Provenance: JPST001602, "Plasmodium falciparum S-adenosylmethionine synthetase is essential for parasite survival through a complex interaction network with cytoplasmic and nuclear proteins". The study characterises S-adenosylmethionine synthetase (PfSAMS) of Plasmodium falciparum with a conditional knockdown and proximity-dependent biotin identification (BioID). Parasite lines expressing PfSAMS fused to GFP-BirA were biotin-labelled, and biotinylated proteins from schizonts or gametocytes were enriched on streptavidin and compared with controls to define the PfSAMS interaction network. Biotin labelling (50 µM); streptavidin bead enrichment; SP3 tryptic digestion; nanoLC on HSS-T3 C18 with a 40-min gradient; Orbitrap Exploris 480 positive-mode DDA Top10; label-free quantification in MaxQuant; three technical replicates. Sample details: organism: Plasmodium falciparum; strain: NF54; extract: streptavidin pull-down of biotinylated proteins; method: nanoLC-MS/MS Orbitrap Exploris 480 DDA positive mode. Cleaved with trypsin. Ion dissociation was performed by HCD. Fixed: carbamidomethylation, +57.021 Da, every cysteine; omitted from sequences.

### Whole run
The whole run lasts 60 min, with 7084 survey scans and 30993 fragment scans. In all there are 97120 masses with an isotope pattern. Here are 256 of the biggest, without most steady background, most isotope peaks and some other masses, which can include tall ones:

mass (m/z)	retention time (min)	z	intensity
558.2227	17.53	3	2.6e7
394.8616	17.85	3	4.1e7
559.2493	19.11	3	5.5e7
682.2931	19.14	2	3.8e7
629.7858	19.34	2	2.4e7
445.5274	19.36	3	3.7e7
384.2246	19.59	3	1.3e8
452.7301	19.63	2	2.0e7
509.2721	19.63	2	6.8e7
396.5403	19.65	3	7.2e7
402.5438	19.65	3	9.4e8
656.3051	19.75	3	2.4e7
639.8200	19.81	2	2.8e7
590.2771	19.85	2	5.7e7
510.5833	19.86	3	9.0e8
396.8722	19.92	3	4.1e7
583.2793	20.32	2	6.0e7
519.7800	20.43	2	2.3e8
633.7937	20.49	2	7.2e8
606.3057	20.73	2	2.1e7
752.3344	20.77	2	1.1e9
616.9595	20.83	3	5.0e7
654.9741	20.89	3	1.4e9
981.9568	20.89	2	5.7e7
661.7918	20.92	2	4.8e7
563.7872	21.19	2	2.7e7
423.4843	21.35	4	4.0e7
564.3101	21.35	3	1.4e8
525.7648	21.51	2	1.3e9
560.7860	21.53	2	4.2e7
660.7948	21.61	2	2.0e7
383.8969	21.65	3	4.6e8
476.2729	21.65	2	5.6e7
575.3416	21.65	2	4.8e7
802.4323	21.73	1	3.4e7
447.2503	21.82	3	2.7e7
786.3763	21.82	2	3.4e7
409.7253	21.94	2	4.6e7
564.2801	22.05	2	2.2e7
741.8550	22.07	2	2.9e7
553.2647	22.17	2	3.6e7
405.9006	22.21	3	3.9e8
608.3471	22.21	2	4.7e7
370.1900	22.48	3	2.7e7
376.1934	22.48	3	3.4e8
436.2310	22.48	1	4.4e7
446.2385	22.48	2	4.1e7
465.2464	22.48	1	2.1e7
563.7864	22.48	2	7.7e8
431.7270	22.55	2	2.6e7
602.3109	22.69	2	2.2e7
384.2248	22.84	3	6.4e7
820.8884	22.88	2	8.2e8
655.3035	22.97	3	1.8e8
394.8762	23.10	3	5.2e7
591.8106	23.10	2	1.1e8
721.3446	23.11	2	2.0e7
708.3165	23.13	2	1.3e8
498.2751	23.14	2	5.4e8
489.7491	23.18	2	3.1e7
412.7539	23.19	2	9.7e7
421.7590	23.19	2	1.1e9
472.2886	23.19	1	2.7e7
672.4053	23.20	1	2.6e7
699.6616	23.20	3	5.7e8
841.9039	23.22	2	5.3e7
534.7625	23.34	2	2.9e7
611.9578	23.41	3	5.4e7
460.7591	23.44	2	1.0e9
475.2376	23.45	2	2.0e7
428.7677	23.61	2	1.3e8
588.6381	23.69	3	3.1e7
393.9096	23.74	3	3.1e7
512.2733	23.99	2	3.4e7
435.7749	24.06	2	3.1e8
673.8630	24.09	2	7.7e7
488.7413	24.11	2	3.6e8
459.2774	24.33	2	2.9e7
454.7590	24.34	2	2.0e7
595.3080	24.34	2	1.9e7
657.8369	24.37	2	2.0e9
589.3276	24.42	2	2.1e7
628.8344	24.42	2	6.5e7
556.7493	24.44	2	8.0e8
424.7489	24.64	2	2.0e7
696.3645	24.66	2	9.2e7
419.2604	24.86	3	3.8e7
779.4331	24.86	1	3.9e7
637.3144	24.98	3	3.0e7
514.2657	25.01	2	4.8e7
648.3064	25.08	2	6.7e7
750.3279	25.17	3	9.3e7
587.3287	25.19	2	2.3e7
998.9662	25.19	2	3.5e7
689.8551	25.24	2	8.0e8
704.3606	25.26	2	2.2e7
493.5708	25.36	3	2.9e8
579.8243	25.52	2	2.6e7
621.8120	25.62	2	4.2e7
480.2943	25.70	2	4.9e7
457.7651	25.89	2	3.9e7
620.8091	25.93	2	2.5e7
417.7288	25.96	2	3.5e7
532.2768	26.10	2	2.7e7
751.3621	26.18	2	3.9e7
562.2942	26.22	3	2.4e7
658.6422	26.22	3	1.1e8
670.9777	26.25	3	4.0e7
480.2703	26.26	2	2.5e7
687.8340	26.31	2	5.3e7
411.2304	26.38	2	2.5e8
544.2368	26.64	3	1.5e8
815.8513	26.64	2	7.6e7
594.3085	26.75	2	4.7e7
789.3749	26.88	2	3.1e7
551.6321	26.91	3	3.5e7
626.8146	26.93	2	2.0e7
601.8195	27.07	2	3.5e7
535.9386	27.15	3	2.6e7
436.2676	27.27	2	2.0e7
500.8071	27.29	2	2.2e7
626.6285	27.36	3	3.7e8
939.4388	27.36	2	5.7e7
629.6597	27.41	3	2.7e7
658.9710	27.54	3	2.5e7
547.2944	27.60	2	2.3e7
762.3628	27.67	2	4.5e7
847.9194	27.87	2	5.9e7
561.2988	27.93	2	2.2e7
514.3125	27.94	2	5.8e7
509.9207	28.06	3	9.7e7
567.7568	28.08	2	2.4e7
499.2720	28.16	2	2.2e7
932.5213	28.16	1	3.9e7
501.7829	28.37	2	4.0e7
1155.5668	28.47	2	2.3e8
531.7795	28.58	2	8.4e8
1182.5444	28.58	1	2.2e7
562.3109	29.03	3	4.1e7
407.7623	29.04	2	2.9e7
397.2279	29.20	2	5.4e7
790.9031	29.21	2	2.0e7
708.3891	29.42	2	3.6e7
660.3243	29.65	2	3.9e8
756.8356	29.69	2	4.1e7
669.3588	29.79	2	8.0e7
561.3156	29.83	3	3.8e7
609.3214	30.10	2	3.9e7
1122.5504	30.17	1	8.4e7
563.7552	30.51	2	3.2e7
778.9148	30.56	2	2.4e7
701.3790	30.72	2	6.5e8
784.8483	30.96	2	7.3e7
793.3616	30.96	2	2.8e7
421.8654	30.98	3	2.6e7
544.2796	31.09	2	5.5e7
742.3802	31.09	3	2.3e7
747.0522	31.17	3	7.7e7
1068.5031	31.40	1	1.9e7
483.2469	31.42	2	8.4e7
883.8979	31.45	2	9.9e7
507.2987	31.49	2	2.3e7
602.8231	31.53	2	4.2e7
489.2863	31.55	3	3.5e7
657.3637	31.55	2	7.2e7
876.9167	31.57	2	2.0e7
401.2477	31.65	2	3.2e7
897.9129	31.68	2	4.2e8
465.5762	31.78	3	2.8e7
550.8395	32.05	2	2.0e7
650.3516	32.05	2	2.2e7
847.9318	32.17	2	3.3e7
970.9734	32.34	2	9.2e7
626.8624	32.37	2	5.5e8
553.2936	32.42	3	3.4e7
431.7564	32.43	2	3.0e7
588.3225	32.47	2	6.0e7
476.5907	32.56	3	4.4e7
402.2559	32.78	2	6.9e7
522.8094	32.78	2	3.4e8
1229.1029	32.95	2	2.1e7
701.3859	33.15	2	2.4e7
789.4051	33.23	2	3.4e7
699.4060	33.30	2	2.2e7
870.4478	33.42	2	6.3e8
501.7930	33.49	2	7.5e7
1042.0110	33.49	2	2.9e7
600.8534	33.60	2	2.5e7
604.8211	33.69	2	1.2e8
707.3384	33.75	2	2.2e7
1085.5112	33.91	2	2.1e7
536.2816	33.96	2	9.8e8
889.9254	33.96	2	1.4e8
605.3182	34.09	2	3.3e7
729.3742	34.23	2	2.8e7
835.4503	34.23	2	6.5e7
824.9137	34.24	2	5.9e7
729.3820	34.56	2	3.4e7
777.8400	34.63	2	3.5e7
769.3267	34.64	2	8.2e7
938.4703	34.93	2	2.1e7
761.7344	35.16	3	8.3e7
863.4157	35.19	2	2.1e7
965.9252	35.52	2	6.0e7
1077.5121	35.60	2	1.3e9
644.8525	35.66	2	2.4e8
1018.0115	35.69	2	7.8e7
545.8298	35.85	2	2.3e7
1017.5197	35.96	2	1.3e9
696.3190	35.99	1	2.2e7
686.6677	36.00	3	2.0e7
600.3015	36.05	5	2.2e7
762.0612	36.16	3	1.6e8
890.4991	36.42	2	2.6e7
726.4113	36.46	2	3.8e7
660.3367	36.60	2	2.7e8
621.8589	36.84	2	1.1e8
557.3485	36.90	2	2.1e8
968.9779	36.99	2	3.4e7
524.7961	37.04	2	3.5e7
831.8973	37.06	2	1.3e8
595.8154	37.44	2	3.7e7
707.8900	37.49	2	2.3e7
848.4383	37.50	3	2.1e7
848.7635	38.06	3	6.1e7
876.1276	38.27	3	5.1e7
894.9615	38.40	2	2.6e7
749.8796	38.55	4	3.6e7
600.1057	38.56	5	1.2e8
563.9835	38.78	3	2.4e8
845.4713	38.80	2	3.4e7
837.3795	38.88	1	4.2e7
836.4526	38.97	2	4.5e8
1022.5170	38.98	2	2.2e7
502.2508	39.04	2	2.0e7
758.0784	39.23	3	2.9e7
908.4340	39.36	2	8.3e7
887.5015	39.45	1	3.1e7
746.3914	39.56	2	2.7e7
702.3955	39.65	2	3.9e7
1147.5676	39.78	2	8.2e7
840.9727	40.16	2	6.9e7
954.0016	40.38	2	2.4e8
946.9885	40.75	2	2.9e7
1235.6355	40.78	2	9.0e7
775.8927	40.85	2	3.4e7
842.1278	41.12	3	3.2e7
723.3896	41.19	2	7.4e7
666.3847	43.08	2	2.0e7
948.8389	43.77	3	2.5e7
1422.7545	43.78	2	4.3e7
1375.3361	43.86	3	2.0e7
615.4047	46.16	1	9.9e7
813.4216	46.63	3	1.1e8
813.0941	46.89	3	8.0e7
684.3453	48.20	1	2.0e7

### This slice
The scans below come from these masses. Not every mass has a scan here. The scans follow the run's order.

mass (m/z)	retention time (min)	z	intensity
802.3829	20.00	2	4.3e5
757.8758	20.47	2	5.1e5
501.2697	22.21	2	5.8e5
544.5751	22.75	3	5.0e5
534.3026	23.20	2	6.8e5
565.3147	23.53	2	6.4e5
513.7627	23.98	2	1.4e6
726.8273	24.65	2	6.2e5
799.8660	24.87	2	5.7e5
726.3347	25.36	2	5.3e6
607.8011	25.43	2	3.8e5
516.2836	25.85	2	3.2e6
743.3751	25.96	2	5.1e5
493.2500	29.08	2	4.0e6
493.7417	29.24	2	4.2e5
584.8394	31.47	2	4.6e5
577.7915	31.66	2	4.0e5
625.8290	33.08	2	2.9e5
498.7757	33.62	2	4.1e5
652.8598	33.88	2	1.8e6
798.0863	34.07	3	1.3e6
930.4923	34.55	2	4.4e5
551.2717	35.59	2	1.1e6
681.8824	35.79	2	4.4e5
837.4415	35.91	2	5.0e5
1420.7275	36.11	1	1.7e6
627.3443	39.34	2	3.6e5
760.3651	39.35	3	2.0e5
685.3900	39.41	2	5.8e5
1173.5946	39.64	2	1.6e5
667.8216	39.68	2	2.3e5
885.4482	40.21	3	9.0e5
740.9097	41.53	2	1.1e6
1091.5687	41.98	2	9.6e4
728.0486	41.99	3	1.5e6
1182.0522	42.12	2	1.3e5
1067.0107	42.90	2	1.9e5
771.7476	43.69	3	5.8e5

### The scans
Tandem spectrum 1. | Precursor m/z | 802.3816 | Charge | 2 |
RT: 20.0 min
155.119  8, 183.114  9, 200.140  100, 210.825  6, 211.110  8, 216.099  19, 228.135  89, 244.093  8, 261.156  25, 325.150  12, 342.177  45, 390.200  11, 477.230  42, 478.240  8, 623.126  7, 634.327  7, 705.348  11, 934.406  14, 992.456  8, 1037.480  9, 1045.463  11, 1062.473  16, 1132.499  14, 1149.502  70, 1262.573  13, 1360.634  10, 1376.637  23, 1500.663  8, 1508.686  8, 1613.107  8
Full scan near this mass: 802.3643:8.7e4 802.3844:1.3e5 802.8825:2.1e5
Rank 1: NLNISQNDEVSENK
ID confidence: high
Fragment assignments: 261.156 -> y2; 390.200 -> y3; 477.230 -> y4; 705.348 -> y6; 934.406 -> y8; 1062.473 -> y9; 1149.502 -> y10; 1262.573 -> y11; 1376.637 -> y12; 228.135 -> b2; 342.177 -> b3; 211.110 -> b2-NH3; 325.150 -> b3-NH3; 200.140 -> a2; 216.099 -> internal SQ; 244.093 -> internal EN

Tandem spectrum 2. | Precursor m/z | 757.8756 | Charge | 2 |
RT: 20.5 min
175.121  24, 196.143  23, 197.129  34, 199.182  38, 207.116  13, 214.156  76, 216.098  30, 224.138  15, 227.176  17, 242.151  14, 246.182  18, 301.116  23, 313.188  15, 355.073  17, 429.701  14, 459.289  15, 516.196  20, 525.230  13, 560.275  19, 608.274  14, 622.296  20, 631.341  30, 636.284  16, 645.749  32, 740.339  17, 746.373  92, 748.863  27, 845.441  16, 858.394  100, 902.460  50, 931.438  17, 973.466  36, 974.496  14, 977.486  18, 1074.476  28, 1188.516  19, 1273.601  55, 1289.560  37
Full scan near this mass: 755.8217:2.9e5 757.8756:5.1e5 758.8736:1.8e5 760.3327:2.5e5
Rank 1: QIADNAGVN(+0.98)GDNVVK
ID confidence: high
Fragment assignments: 246.182 -> y2; 459.289 -> y4; 631.341 -> y6; 746.373 -> y7; 845.441 -> y8; 902.460 -> y9; 1273.601 -> y13; 242.151 -> b2; 313.188 -> b3; 224.138 -> b2-H2O; 525.230 -> b5-NH3; 214.156 -> a2; 748.863 -> precursor-H2O 2+; 301.116 -> internal ADN

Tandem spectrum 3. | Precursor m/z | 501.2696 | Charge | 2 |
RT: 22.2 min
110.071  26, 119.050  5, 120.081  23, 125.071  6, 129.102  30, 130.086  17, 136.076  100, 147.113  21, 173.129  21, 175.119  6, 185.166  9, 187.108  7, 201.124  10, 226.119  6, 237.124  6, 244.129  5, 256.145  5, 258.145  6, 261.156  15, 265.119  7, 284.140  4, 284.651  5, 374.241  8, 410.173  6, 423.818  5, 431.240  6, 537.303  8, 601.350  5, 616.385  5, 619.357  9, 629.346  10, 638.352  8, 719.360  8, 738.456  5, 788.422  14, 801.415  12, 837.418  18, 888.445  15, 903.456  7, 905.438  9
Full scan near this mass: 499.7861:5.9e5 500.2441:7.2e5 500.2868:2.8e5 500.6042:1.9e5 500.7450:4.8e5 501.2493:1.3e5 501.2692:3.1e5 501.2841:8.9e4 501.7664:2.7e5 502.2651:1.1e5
Rank 1: LSYTYINK
ID confidence: high
Fragment assignments: 147.113 -> y1; 261.156 -> y2; 374.241 -> y3; 537.303 -> y4; 638.352 -> y5; 801.415 -> y6; 888.445 -> y7; 201.124 -> b2; 129.102 -> y1-H2O; 130.086 -> y1-NH3; 244.129 -> y2-NH3; 837.418 -> b7-H2O; 173.129 -> a2; 237.124 -> internal YT-CO; 265.119 -> internal YT; 136.076 -> immonium Y

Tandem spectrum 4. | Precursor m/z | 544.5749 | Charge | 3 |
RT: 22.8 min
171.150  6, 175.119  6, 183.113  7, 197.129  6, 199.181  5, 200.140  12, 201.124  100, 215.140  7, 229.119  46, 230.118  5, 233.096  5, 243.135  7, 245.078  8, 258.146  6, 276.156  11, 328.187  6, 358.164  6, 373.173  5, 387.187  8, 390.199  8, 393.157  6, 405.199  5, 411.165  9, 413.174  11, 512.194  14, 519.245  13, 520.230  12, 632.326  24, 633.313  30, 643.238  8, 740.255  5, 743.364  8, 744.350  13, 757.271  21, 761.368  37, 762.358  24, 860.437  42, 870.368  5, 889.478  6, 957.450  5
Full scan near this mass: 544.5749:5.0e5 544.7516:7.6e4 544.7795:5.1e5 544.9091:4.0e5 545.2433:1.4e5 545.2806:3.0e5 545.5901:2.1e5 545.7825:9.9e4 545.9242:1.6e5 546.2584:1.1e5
Rank 1: MNHEMNIELDEEK
ID confidence: high
Fragment assignments: 276.156 -> y2; 405.199 -> y3; 520.230 -> y4; 633.313 -> y5; 762.358 -> y6; 512.194 -> b4; 643.238 -> b5; 757.271 -> b6; 870.368 -> b7; 258.146 -> y2-H2O; 387.187 -> y3-H2O; 744.350 -> y6-H2O; 373.173 -> y6-NH3 2+; 740.255 -> b6-NH3; 358.164 -> internal ELD

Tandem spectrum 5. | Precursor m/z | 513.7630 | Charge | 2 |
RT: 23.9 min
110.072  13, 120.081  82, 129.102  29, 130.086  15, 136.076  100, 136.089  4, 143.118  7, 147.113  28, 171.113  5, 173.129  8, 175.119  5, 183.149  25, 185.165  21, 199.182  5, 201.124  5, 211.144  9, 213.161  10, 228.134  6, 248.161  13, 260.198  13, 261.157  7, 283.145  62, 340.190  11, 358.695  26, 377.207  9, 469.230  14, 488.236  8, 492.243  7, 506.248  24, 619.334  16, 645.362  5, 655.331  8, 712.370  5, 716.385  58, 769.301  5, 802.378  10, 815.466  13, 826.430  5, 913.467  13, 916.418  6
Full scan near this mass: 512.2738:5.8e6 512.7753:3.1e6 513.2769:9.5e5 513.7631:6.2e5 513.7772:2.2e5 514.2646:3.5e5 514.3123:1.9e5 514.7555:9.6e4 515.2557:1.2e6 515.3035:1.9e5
Rank 1: FYPIEETK
ID confidence: high
Fragment assignments: 147.113 -> y1; 248.161 -> y2; 377.207 -> y3; 506.248 -> y4; 619.334 -> y5; 716.385 -> y6; 358.695 -> y6 2+; 129.102 -> y1-H2O; 130.086 -> y1-NH3; 488.236 -> y4-H2O; 283.145 -> a2; 183.149 -> internal PI-CO; 211.144 -> internal PI; 340.190 -> internal PIE; 469.230 -> internal PIEE; 120.081 -> immonium F; 136.076 -> immonium Y

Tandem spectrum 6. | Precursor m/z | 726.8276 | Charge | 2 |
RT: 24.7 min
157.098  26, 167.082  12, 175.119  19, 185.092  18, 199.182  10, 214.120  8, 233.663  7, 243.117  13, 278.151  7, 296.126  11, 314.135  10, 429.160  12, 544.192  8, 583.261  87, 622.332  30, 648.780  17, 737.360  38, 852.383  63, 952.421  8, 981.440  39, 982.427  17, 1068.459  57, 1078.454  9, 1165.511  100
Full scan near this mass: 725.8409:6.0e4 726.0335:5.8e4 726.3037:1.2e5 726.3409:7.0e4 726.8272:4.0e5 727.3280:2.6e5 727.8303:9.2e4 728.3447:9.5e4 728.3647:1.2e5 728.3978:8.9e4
Rank 1: GVMPSEN(+0.98)DFSNVR
ID confidence: high
Fragment assignments: 175.119 -> y1; 622.332 -> y5; 737.360 -> y6; 852.383 -> y7; 1068.459 -> y9; 1165.511 -> y10; 583.261 -> y10 2+; 648.780 -> y11 2+; 157.098 -> b2; 167.082 -> internal PS-H2O; 185.092 -> internal PS; 214.120 -> internal NV; 296.126 -> internal PSE-H2O; 314.135 -> internal PSE; 429.160 -> internal PSEN(+0.98); 544.192 -> internal PSEN(+0.98)D

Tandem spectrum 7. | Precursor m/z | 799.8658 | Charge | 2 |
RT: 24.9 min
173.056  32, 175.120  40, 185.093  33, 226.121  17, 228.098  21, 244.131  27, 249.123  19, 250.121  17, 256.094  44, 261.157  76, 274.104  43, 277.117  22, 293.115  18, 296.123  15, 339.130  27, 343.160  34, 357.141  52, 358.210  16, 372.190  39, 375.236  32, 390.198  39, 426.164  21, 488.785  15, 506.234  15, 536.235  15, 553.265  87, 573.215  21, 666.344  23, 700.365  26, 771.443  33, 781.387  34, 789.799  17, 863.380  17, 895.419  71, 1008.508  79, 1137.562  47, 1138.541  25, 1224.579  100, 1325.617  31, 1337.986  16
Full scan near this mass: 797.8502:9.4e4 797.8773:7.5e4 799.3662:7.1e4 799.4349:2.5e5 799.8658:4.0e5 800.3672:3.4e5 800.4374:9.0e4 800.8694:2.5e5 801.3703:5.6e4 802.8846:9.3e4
Rank 1: N(+0.98)GTTSEINDIYENK
ID confidence: fairly high
Fragment assignments: 261.157 -> y2; 390.198 -> y3; 553.265 -> y4; 666.344 -> y5; 781.387 -> y6; 895.419 -> y7; 1008.508 -> y8; 1137.562 -> y9; 1224.579 -> y10; 1325.617 -> y11; 173.056 -> b2; 274.104 -> b3; 244.131 -> y2-NH3; 372.190 -> y3-H2O; 536.235 -> y4-NH3; 256.094 -> b3-H2O; 357.141 -> b4-H2O; 573.215 -> b6-H2O; 293.115 -> internal YE; 343.160 -> internal IND

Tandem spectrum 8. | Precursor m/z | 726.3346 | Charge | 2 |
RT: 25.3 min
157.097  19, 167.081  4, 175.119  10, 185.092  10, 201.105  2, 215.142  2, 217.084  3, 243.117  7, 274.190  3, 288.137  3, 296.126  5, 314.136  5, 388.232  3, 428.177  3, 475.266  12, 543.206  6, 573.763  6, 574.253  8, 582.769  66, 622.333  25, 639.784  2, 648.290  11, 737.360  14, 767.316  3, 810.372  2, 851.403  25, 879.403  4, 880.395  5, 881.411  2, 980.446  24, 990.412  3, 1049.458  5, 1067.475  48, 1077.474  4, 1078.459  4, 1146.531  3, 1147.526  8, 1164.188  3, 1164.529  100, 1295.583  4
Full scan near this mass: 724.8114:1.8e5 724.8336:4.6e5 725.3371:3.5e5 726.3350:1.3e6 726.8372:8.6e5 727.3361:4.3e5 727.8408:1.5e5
Compared with scan 6, this peptide measures about 0.99 Da lighter. The peaks in common include scan 6's b2, y1, y5 and y6. Moved by the same mass, divided by the ion's charge: scan 6's y7 to 851.403, y9 to 1067.475, y10 to 1164.529, y10 2+ to 582.769, y11 2+ to 648.290.
Rank 1: GVMPSENDFSNVR
ID confidence: high
Fragment assignments: 175.119 -> y1; 274.190 -> y2; 388.232 -> y3; 475.266 -> y4; 622.333 -> y5; 737.360 -> y6; 851.403 -> y7; 980.446 -> y8; 1067.475 -> y9; 1164.529 -> y10; 582.769 -> y10 2+; 1295.583 -> y11; 648.290 -> y11 2+; 157.097 -> b2; 288.137 -> b3; 1049.458 -> y9-H2O; 1146.531 -> y10-H2O; 573.763 -> y10-H2O 2+; 574.253 -> y10-NH3 2+; 639.784 -> y11-NH3 2+; 167.081 -> internal PS-H2O; 185.092 -> internal PS; 217.084 -> internal SE; 296.126 -> internal PSE-H2O; 314.136 -> internal PSE; 428.177 -> internal PSEN; 543.206 -> internal PSEND

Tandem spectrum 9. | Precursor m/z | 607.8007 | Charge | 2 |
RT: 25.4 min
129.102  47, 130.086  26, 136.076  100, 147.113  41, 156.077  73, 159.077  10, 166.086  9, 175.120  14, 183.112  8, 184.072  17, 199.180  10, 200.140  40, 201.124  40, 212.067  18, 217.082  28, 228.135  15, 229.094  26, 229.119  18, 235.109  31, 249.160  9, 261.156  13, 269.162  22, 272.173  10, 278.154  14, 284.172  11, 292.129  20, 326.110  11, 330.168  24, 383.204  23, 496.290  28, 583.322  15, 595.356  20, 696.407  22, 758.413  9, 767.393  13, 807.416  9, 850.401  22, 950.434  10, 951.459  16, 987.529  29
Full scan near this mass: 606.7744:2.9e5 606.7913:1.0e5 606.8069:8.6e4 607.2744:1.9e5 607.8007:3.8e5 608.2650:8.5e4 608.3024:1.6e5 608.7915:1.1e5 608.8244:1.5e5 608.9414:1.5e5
Rank 1: NNNNYVLNIH
ID confidence: high
Fragment assignments: 156.077 -> y1; 269.162 -> y2; 383.204 -> y3; 496.290 -> y4; 595.356 -> y5; 758.413 -> y6; 229.094 -> b2; 212.067 -> b2-NH3; 326.110 -> b3-NH3; 136.076 -> immonium Y

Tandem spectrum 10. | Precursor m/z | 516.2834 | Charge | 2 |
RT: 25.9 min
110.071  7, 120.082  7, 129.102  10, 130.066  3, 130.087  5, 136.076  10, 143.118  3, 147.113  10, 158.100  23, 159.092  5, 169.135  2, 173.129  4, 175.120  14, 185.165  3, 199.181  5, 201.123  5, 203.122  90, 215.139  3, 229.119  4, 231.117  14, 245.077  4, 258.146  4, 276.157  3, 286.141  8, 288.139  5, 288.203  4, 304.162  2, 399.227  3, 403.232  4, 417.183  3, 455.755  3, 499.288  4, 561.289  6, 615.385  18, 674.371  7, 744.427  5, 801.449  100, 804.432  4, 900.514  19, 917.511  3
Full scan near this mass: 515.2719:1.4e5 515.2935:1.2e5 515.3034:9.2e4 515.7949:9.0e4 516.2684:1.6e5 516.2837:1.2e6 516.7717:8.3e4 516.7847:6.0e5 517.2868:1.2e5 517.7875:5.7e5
Rank 1: MVGEVLVER
ID confidence: high
Fragment assignments: 175.120 -> y1; 304.162 -> y2; 403.232 -> y3; 615.385 -> y5; 744.427 -> y6; 801.449 -> y7; 900.514 -> y8; 231.117 -> b2; 288.139 -> b3; 417.183 -> b4; 499.288 -> y4-NH3; 203.122 -> a2; 201.123 -> internal EV-CO; 229.119 -> internal EV; 286.141 -> internal VGE; 399.227 -> internal GEVL

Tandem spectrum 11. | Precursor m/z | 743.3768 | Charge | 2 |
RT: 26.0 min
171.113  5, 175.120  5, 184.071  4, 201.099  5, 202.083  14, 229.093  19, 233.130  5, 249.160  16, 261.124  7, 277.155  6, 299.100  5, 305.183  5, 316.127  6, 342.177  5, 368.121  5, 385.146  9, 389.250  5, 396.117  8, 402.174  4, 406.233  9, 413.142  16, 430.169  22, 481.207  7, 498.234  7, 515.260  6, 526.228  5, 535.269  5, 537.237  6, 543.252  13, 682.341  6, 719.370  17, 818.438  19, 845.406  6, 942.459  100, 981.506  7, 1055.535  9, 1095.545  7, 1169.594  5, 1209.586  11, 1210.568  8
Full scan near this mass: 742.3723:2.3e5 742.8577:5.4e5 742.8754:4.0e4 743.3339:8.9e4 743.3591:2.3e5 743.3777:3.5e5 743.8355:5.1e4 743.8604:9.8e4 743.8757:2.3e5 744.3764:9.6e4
Rank 1: YLNNYVTNDTLR
ID confidence: fairly high
Fragment assignments: 175.120 -> y1; 389.250 -> y3; 719.370 -> y6; 818.438 -> y7; 981.506 -> y8; 1095.545 -> y9; 1209.586 -> y10; 277.155 -> b2; 249.160 -> a2; 342.177 -> internal LNN

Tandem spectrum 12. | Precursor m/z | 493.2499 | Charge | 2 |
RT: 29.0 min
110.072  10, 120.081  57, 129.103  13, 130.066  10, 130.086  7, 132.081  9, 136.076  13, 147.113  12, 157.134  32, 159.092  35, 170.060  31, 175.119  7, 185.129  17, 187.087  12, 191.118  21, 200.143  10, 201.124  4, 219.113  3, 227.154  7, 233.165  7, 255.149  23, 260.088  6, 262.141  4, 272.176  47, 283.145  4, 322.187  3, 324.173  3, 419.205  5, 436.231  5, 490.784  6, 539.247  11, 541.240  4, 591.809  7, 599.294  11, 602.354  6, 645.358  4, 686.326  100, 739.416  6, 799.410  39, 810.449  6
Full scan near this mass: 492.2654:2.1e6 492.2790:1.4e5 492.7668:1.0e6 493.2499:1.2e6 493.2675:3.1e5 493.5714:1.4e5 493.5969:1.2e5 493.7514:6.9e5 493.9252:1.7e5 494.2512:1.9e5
Rank 1: WISYNFR
ID confidence: high
Fragment assignments: 175.119 -> y1; 322.187 -> y2; 436.231 -> y3; 599.294 -> y4; 686.326 -> y5; 799.410 -> y6; 419.205 -> y3-NH3; 272.176 -> a2; 201.124 -> internal IS; 120.081 -> immonium F; 136.076 -> immonium Y; 159.092 -> immonium W

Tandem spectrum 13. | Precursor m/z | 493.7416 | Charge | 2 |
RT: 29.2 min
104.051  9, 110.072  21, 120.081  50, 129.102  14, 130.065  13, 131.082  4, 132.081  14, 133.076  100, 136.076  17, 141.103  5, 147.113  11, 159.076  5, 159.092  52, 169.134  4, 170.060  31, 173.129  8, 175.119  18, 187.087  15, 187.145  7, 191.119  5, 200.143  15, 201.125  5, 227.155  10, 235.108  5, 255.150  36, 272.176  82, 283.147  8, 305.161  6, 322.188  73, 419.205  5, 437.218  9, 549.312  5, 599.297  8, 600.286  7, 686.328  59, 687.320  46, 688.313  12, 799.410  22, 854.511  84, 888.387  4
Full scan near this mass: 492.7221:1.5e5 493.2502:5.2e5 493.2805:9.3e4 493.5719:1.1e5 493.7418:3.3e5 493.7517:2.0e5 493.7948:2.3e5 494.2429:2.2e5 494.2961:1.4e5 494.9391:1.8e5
Compared with scan 12, this peptide measures about 0.98 Da heavier. The peaks in common include scan 12's y1 and y2. Shifted by that mass: scan 12's y3 to 437.218, y4 to 600.286, y5 to 687.320.
Rank 1: WISYN(+0.98)FR
ID confidence: high
Fragment assignments: 175.119 -> y1; 322.188 -> y2; 437.218 -> y3; 600.286 -> y4; 687.320 -> y5; 305.161 -> y2-NH3; 419.205 -> y3-H2O; 272.176 -> a2; 120.081 -> immonium F; 136.076 -> immonium Y; 159.092 -> immonium W

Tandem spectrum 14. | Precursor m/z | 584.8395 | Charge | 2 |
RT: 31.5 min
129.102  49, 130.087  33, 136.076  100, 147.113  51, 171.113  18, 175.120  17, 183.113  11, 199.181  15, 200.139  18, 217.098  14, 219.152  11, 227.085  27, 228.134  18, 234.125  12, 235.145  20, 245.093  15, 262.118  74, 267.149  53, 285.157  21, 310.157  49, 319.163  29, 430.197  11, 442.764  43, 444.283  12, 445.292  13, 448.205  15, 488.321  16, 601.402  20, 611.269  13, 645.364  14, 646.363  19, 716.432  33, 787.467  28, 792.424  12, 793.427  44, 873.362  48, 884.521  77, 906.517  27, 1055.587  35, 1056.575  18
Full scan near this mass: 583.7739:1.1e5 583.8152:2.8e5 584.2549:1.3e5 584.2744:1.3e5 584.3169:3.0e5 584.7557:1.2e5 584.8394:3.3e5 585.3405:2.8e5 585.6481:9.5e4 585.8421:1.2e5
Rank 1: IGNPADLSLIR
ID confidence: high
Fragment assignments: 175.120 -> y1; 488.321 -> y4; 601.402 -> y5; 716.432 -> y6; 787.467 -> y7; 884.521 -> y8; 442.764 -> y8 2+; 1055.587 -> y10; 171.113 -> b2; 285.157 -> b3; 267.149 -> b3-H2O

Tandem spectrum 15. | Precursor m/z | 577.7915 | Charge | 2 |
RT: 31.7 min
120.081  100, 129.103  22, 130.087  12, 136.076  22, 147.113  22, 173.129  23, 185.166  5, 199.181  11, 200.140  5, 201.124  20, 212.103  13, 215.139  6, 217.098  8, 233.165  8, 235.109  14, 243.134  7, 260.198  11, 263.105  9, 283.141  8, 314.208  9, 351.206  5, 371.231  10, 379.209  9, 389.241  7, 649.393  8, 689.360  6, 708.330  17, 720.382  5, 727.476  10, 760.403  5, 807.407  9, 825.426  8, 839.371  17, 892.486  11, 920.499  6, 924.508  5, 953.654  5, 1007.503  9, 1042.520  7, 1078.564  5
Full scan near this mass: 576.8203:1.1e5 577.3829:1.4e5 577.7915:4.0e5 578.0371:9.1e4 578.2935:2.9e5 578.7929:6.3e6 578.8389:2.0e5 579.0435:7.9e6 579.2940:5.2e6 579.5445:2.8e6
Rank 1: FDNEFIELK
ID confidence: high
Fragment assignments: 147.113 -> y1; 260.198 -> y2; 389.241 -> y3; 649.393 -> y5; 892.486 -> y7; 1007.503 -> y8; 263.105 -> b2; 129.103 -> y1-H2O; 130.087 -> y1-NH3; 371.231 -> y3-H2O; 235.109 -> a2; 215.139 -> internal IE-CO; 243.134 -> internal IE; 120.081 -> immonium F

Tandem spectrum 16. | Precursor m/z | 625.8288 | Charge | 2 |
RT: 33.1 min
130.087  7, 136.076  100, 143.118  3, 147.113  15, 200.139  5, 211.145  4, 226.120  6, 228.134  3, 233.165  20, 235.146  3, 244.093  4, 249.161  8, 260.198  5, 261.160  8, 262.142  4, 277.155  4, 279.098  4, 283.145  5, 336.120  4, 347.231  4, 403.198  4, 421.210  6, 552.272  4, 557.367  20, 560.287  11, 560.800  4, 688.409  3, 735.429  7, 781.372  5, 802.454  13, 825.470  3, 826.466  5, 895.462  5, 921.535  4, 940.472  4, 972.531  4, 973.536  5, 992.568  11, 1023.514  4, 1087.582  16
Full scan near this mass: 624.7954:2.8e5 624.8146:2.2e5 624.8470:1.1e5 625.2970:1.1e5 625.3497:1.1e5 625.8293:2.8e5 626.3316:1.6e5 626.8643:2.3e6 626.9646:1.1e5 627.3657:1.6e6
Rank 1: YN(+0.98)GINMPLSLK
ID confidence: high
Fragment assignments: 147.113 -> y1; 260.198 -> y2; 347.231 -> y3; 557.367 -> y5; 688.409 -> y6; 802.454 -> y7; 1087.582 -> y10; 279.098 -> b2; 336.120 -> b3; 130.087 -> y1-NH3; 200.139 -> internal IN-CO; 211.145 -> internal PL; 228.134 -> internal IN; 136.076 -> immonium Y

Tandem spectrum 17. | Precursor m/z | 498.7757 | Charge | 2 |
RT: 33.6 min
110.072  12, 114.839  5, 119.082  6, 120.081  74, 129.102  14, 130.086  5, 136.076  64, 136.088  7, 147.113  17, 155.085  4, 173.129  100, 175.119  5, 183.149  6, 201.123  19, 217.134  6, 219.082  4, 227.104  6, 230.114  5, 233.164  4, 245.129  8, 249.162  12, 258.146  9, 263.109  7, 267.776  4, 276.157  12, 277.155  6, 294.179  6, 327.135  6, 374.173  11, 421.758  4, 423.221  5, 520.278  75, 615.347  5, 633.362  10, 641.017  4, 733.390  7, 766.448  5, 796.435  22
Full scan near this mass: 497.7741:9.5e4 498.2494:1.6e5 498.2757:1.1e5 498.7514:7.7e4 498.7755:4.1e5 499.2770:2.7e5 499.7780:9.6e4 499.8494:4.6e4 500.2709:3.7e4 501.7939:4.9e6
Rank 1: SLYLPFEK
ID confidence: high
Fragment assignments: 147.113 -> y1; 276.157 -> y2; 423.221 -> y3; 520.278 -> y4; 633.362 -> y5; 796.435 -> y6; 201.123 -> b2; 129.102 -> y1-H2O; 130.086 -> y1-NH3; 258.146 -> y2-H2O; 615.347 -> y5-H2O; 173.129 -> a2; 217.134 -> internal PF-CO; 245.129 -> internal PF; 249.162 -> internal LY-CO; 277.155 -> internal LY; 374.173 -> internal PFE; 120.081 -> immonium F; 136.076 -> immonium Y

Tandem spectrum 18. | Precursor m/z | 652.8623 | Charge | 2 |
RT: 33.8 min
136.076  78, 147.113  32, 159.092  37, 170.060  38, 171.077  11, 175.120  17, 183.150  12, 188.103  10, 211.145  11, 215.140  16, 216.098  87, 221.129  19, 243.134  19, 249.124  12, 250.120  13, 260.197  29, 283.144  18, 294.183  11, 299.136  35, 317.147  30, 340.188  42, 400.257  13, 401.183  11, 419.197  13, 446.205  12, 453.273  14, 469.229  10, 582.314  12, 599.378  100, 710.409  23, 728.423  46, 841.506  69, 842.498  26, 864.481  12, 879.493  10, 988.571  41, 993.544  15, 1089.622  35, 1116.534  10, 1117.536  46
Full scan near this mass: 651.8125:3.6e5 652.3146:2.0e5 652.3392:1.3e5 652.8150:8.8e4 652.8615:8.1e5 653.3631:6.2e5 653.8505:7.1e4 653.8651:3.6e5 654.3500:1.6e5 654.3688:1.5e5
Rank 1: TNTFIEPLEIK
ID confidence: high
Fragment assignments: 147.113 -> y1; 260.197 -> y2; 599.378 -> y5; 728.423 -> y6; 841.506 -> y7; 988.571 -> y8; 1089.622 -> y9; 216.098 -> b2; 317.147 -> b3; 710.409 -> y6-H2O; 299.136 -> b3-H2O; 446.205 -> b4-H2O; 188.103 -> a2; 183.150 -> internal PL-CO; 211.145 -> internal PL; 215.140 -> internal IE-CO; 221.129 -> internal TF-CO; 243.134 -> internal IE; 249.124 -> internal TF; 340.188 -> internal IEP; 453.273 -> internal IEPL; 469.229 -> internal EPLE

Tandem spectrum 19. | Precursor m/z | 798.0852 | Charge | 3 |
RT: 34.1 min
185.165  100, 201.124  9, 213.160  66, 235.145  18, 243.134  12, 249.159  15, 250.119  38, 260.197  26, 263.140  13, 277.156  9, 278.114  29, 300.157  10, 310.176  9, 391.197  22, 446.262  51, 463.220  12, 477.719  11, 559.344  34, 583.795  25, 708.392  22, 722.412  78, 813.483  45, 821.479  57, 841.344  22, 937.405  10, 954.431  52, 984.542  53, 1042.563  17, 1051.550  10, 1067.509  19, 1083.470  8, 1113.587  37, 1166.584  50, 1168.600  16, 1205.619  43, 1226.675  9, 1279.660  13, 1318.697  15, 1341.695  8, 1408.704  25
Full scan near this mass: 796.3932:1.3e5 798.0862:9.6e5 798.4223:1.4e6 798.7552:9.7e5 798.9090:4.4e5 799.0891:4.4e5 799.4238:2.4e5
Rank 1: VLLGTHTSNQDLEYVYIGEIK
ID confidence: high
Fragment assignments: 260.197 -> y2; 446.262 -> y4; 559.344 -> y5; 821.479 -> y7; 984.542 -> y8; 1113.587 -> y9; 1226.675 -> y10; 1341.695 -> y11; 213.160 -> b2; 1051.550 -> b10; 1166.584 -> b11; 583.795 -> b11 2+; 1279.660 -> b12; 1408.704 -> b13; 185.165 -> a2; 235.145 -> internal YV-CO; 243.134 -> internal LE; 249.159 -> internal YI-CO; 263.140 -> internal YV; 277.156 -> internal YI; 300.157 -> internal IGE; 463.220 -> internal YIGE
Another precursor seems to contribute: NYIYNDPSDLLIR, 2+, precursor 798.40. Ions: 278.114 -> b2; 391.197 -> b3; 813.483 -> y7; 1205.619 -> y10; 1318.697 -> y11

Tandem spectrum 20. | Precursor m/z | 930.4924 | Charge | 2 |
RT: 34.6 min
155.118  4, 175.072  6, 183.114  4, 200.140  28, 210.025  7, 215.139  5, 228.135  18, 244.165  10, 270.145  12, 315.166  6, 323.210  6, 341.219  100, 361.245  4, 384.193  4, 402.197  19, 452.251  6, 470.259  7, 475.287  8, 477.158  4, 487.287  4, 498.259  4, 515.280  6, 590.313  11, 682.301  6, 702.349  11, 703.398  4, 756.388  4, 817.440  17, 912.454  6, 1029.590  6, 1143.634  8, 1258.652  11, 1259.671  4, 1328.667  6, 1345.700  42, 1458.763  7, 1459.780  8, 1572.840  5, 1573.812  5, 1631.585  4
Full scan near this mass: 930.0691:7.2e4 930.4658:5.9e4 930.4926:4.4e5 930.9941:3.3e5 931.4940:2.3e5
Rank 1: SSINISDNVINIDNTLK
ID confidence: high
Fragment assignments: 361.245 -> y3; 475.287 -> y4; 590.313 -> y5; 703.398 -> y6; 817.440 -> y7; 1029.590 -> y9; 1143.634 -> y10; 1258.652 -> y11; 1345.700 -> y12; 1458.763 -> y13; 175.072 -> b2; 402.197 -> b4; 515.280 -> b5; 1328.667 -> y12-NH3; 270.145 -> b3-H2O; 498.259 -> b5-NH3; 487.287 -> a5; 200.140 -> internal IN-CO; 215.139 -> internal TL; 228.135 -> internal IN; 315.166 -> internal SIN; 341.219 -> internal INI

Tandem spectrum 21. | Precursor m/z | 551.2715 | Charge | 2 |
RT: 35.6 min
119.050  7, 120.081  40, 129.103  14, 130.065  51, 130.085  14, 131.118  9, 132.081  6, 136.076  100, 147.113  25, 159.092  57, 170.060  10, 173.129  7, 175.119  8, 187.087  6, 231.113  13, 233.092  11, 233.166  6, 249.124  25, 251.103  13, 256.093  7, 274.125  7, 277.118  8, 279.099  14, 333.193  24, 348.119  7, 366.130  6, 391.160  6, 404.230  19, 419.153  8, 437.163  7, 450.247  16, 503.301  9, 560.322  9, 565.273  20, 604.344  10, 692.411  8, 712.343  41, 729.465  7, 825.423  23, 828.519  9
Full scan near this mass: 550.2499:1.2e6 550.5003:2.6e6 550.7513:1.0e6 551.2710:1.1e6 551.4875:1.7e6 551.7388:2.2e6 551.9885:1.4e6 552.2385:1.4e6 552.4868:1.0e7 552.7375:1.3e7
Rank 1: EFLFDQFR
ID confidence: high
Fragment assignments: 175.119 -> y1; 450.247 -> y3; 565.273 -> y4; 712.343 -> y5; 825.423 -> y6; 277.118 -> b2; 249.124 -> a2; 391.160 -> internal FDQ; 120.081 -> immonium F

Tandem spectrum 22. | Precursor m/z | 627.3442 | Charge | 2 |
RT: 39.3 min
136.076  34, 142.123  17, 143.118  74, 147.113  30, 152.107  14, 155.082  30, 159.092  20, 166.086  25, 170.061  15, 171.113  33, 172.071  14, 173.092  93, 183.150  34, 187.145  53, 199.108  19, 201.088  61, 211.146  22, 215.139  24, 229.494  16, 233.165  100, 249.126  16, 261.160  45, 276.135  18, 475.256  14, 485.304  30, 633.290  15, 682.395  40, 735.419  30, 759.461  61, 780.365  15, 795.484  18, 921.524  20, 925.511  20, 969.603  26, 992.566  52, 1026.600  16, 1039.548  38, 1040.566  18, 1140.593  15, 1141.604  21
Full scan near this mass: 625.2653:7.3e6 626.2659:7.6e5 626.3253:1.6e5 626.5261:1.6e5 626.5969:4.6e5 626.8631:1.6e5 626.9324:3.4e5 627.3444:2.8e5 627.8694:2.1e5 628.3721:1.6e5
Rank 1: LTDEIFQFIK
ID confidence: high
Fragment assignments: 147.113 -> y1; 682.395 -> y5; 795.484 -> y6; 1039.548 -> y8; 1140.593 -> y9; 215.139 -> b2; 187.145 -> a2; 1141.604 -> y9 M+1

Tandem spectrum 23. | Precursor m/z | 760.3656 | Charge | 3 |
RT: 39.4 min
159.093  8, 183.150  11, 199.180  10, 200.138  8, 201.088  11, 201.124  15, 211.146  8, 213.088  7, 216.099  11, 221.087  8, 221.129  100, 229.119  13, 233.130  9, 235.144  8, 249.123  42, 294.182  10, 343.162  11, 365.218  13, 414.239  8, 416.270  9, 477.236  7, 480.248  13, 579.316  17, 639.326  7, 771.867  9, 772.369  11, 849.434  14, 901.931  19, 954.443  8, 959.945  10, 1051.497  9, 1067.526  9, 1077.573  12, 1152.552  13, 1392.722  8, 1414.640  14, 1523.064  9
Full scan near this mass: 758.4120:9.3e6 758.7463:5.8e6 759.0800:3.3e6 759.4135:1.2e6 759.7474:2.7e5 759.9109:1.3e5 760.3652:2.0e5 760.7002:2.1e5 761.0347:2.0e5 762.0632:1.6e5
Rank 1: TFIDPYKDFTDDEIVDAFK
ID confidence: high
Fragment assignments: 294.182 -> y2; 365.218 -> y3; 480.248 -> y4; 579.316 -> y5; 1051.497 -> y9; 1152.552 -> y10; 1414.640 -> y12; 771.867 -> y13 2+; 901.931 -> y15 2+; 249.123 -> b2; 477.236 -> b4; 221.129 -> a2; 201.124 -> internal ID-CO; 213.088 -> internal DP; 229.119 -> internal ID; 772.369 -> y13 2+ M+1

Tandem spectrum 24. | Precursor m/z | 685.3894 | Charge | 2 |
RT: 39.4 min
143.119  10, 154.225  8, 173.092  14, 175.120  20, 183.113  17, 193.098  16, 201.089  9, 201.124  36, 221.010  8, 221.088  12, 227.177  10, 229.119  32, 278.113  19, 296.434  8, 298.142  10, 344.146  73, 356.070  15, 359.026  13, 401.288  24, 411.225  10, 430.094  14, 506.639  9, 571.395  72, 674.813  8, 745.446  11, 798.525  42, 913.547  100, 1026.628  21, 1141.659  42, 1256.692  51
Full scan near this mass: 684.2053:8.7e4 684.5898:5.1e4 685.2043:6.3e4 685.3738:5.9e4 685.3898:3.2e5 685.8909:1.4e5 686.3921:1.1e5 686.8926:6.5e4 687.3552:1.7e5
Rank 1: IDDIDNLGILLR
ID confidence: high
Fragment assignments: 175.120 -> y1; 401.288 -> y3; 571.395 -> y5; 798.525 -> y7; 913.547 -> y8; 1026.628 -> y9; 1141.659 -> y10; 1256.692 -> y11; 229.119 -> b2; 344.146 -> b3; 201.124 -> a2; 227.177 -> internal IL

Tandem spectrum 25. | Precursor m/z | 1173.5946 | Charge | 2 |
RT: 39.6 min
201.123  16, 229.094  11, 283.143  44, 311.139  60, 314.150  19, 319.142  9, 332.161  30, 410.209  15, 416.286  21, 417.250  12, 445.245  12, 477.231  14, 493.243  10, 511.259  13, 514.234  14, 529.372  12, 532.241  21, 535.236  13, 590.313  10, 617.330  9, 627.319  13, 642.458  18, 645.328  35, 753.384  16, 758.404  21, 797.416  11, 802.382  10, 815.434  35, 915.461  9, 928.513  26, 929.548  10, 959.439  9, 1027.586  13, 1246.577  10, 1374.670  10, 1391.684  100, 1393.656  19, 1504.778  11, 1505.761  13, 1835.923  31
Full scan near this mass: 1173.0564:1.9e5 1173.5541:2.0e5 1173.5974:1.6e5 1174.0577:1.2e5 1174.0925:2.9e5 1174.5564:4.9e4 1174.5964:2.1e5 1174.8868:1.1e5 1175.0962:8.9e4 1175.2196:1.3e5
Rank 1: YFVTPSFLPGQNELYINTDK
ID confidence: fairly high
Fragment assignments: 477.231 -> y4; 590.313 -> y5; 753.384 -> y6; 1391.684 -> y12; 1504.778 -> y13; 1835.923 -> y16; 311.139 -> b2; 410.209 -> b3; 511.259 -> b4; 1374.670 -> y12-NH3; 493.243 -> b4-H2O; 283.143 -> a2; 201.123 -> internal VT; 314.150 -> internal PSF-H2O; 332.161 -> internal PSF; 445.245 -> internal FVTP

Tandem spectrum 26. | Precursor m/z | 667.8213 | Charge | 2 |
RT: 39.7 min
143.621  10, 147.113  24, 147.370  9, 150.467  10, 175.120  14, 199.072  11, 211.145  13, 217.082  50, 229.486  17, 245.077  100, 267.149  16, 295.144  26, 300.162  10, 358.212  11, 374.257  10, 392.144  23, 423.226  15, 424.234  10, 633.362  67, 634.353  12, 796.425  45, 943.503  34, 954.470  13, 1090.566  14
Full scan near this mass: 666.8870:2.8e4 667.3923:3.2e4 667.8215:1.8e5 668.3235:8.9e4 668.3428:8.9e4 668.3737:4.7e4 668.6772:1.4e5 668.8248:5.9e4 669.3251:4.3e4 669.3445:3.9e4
Rank 1: DEFFYPLFEK
ID confidence: high
Fragment assignments: 147.113 -> y1; 423.226 -> y3; 633.362 -> y5; 796.425 -> y6; 943.503 -> y7; 1090.566 -> y8; 245.077 -> b2; 392.144 -> b3; 217.082 -> a2; 211.145 -> internal PL; 267.149 -> internal FF-CO; 295.144 -> internal FF; 358.212 -> internal PLF

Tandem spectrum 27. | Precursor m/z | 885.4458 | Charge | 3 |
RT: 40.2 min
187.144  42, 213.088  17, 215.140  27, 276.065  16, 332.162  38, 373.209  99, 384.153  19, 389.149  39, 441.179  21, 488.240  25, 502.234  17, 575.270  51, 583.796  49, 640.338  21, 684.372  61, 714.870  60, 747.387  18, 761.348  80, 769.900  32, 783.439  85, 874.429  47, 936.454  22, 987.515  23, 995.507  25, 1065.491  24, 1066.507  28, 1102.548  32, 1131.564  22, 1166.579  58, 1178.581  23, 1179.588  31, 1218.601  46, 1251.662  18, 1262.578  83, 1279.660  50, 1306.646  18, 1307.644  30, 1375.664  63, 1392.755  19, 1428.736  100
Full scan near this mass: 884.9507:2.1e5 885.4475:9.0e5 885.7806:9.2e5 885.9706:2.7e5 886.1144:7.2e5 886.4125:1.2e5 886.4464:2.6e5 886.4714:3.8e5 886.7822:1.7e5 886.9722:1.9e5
Rank 1: ITRPTDVPDNGLLCDLLWSDPEK
ID confidence: high
Fragment assignments: 373.209 -> y3; 488.240 -> y4; 575.270 -> y5; 761.348 -> y6; 874.429 -> y7; 987.515 -> y8; 1102.548 -> y9; 1262.578 -> y10; 1375.664 -> y11; 936.454 -> y16 2+; 215.140 -> b2; 684.372 -> b6; 783.439 -> b7; 995.507 -> b9; 1166.579 -> b11; 583.796 -> b11 2+; 1279.660 -> b12; 640.338 -> b12 2+; 1392.755 -> b13; 187.144 -> a2; 213.088 -> internal PD; 276.065 -> internal CD; 384.153 -> internal PDNG; 389.149 -> internal LCD; 502.234 -> internal LLCD

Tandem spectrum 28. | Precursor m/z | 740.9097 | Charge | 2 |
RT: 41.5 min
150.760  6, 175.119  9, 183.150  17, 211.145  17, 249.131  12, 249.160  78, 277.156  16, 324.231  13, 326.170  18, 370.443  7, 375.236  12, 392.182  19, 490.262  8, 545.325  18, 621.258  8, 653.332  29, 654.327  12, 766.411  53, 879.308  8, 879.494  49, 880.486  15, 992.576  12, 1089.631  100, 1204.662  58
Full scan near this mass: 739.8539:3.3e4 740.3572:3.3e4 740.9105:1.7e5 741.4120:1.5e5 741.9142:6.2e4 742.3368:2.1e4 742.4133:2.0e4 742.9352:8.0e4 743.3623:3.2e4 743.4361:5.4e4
Rank 1: YIDPLLLYDISR
ID confidence: high
Fragment assignments: 175.119 -> y1; 375.236 -> y3; 490.262 -> y4; 653.332 -> y5; 766.411 -> y6; 879.494 -> y7; 992.576 -> y8; 1089.631 -> y9; 545.325 -> y9 2+; 1204.662 -> y10; 277.156 -> b2; 392.182 -> b3; 249.160 -> a2; 183.150 -> internal PL-CO; 211.145 -> internal PL; 324.231 -> internal PLL; 326.170 -> internal IDP

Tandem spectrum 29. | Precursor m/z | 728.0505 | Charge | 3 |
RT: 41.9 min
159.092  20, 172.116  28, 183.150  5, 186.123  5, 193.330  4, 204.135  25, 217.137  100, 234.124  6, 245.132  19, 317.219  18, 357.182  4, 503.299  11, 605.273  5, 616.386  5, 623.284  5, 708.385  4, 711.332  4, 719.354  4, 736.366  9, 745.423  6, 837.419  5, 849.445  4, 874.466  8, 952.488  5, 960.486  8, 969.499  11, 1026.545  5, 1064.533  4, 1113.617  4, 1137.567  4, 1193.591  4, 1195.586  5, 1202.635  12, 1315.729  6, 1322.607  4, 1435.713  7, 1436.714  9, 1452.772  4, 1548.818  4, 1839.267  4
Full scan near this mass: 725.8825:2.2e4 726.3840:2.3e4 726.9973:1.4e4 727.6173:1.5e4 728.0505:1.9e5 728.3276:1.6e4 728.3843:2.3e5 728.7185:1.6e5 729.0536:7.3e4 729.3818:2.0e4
Rank 1: MIENIEHLTNLEELWLGK
ID confidence: high
Fragment assignments: 204.135 -> y2; 317.219 -> y3; 503.299 -> y4; 616.386 -> y5; 745.423 -> y6; 874.466 -> y7; 1202.635 -> y10; 1315.729 -> y11; 1452.772 -> y12; 969.499 -> y16 2+; 245.132 -> b2; 1195.586 -> b10; 719.354 -> b12 2+; 186.123 -> y2-H2O; 960.486 -> y16-H2O 2+; 217.137 -> a2; 159.092 -> immonium W

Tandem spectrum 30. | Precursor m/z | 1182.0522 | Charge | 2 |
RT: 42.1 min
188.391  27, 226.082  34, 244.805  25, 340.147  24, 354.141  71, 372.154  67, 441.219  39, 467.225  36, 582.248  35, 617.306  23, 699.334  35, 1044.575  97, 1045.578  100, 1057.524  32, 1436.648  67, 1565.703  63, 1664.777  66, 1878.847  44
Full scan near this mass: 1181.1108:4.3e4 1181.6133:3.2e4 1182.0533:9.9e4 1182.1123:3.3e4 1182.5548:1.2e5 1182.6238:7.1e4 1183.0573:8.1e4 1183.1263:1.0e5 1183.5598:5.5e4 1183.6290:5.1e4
Rank 1: ENQIDVVESYENNFLQYMK
ID confidence: fairly high
Fragment assignments: 441.219 -> y3; 1057.524 -> y8; 1436.648 -> y11; 1565.703 -> y12; 1664.777 -> y13; 1878.847 -> y15; 372.154 -> b3; 699.334 -> b6; 226.082 -> b2-H2O; 354.141 -> b3-H2O; 467.225 -> b4-H2O; 582.248 -> b5-H2O

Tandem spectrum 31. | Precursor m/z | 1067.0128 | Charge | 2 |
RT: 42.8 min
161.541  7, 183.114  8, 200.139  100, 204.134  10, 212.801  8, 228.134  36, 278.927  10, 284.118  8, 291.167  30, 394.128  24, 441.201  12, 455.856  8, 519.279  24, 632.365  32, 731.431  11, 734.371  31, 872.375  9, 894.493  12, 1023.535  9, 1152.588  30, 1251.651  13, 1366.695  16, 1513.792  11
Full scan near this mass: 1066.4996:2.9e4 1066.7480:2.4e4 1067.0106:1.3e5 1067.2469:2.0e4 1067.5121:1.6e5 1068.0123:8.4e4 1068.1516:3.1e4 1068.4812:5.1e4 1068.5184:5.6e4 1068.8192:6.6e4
Rank 1: NIYDDFNVEEYVLEVSGK
ID confidence: high
Fragment assignments: 204.134 -> y2; 291.167 -> y3; 519.279 -> y5; 632.365 -> y6; 731.431 -> y7; 894.493 -> y8; 1023.535 -> y9; 1152.588 -> y10; 1251.651 -> y11; 228.134 -> b2; 200.139 -> a2; 394.128 -> internal YDD

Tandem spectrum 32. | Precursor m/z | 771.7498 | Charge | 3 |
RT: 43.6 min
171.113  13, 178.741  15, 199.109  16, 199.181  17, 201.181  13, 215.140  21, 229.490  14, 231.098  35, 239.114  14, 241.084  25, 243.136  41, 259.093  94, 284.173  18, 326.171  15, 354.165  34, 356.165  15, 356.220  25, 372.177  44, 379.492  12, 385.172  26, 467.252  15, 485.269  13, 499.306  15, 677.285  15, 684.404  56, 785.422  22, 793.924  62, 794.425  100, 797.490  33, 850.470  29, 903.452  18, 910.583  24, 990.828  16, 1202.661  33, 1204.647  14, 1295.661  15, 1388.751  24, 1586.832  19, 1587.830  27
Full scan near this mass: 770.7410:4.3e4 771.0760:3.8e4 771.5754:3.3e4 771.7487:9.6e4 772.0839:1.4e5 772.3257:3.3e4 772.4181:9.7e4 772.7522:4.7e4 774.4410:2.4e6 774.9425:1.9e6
Rank 1: EELIELPTGEYELISVITHK
ID confidence: high
Fragment assignments: 284.173 -> y2; 684.404 -> y6; 797.490 -> y7; 910.583 -> y8; 1202.661 -> y10; 1388.751 -> y12; 1586.832 -> y14; 793.924 -> y14 2+; 850.470 -> y15 2+; 259.093 -> b2; 372.177 -> b3; 485.269 -> b4; 785.422 -> y14-NH3 2+; 241.084 -> b2-H2O; 354.165 -> b3-H2O; 467.252 -> b4-H2O; 231.098 -> a2; 171.113 -> internal PT-CO; 199.109 -> internal PT; 215.140 -> internal IT; 239.114 -> internal TH; 243.136 -> internal EL; 356.220 -> internal ELI; 385.172 -> internal PTGE; 794.425 -> y14 2+ M+1; 1587.830 -> y14 M+1

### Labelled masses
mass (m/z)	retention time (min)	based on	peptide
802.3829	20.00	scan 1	NLNISQNDEVSENK
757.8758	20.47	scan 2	QIADNAGVN(+0.98)GDNVVK
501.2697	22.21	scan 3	LSYTYINK
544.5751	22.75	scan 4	MNHEMNIELDEEK
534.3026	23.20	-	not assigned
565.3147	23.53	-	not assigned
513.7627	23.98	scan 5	FYPIEETK
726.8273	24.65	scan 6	GVMPSEN(+0.98)DFSNVR
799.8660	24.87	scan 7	N(+0.98)GTTSEINDIYENK
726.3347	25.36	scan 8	GVMPSENDFSNVR
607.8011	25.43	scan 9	NNNNYVLNIH
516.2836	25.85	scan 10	MVGEVLVER
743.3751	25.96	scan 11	YLNNYVTNDTLR
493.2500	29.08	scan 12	WISYNFR
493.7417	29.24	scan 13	WISYN(+0.98)FR
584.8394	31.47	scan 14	IGNPADLSLIR
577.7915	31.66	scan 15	FDNEFIELK
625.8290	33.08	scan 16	YN(+0.98)GINMPLSLK
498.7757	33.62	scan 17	SLYLPFEK
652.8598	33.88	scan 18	TNTFIEPLEIK
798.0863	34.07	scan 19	VLLGTHTSNQDLEYVYIGEIK
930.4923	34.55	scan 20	SSINISDNVINIDNTLK
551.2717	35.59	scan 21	EFLFDQFR
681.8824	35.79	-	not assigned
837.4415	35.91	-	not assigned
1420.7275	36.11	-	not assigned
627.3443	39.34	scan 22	LTDEIFQFIK
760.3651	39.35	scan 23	TFIDPYKDFTDDEIVDAFK
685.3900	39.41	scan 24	IDDIDNLGILLR
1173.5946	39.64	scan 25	YFVTPSFLPGQNELYINTDK
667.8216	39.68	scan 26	DEFFYPLFEK
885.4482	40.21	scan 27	ITRPTDVPDNGLLCDLLWSDPEK
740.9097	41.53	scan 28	YIDPLLLYDISR
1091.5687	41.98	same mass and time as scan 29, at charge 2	MIENIEHLTNLEELWLGK
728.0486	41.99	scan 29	MIENIEHLTNLEELWLGK
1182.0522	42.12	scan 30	ENQIDVVESYENNFLQYMK
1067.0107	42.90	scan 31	NIYDDFNVEEYVLEVSGK
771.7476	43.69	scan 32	EELIELPTGEYELISVITHK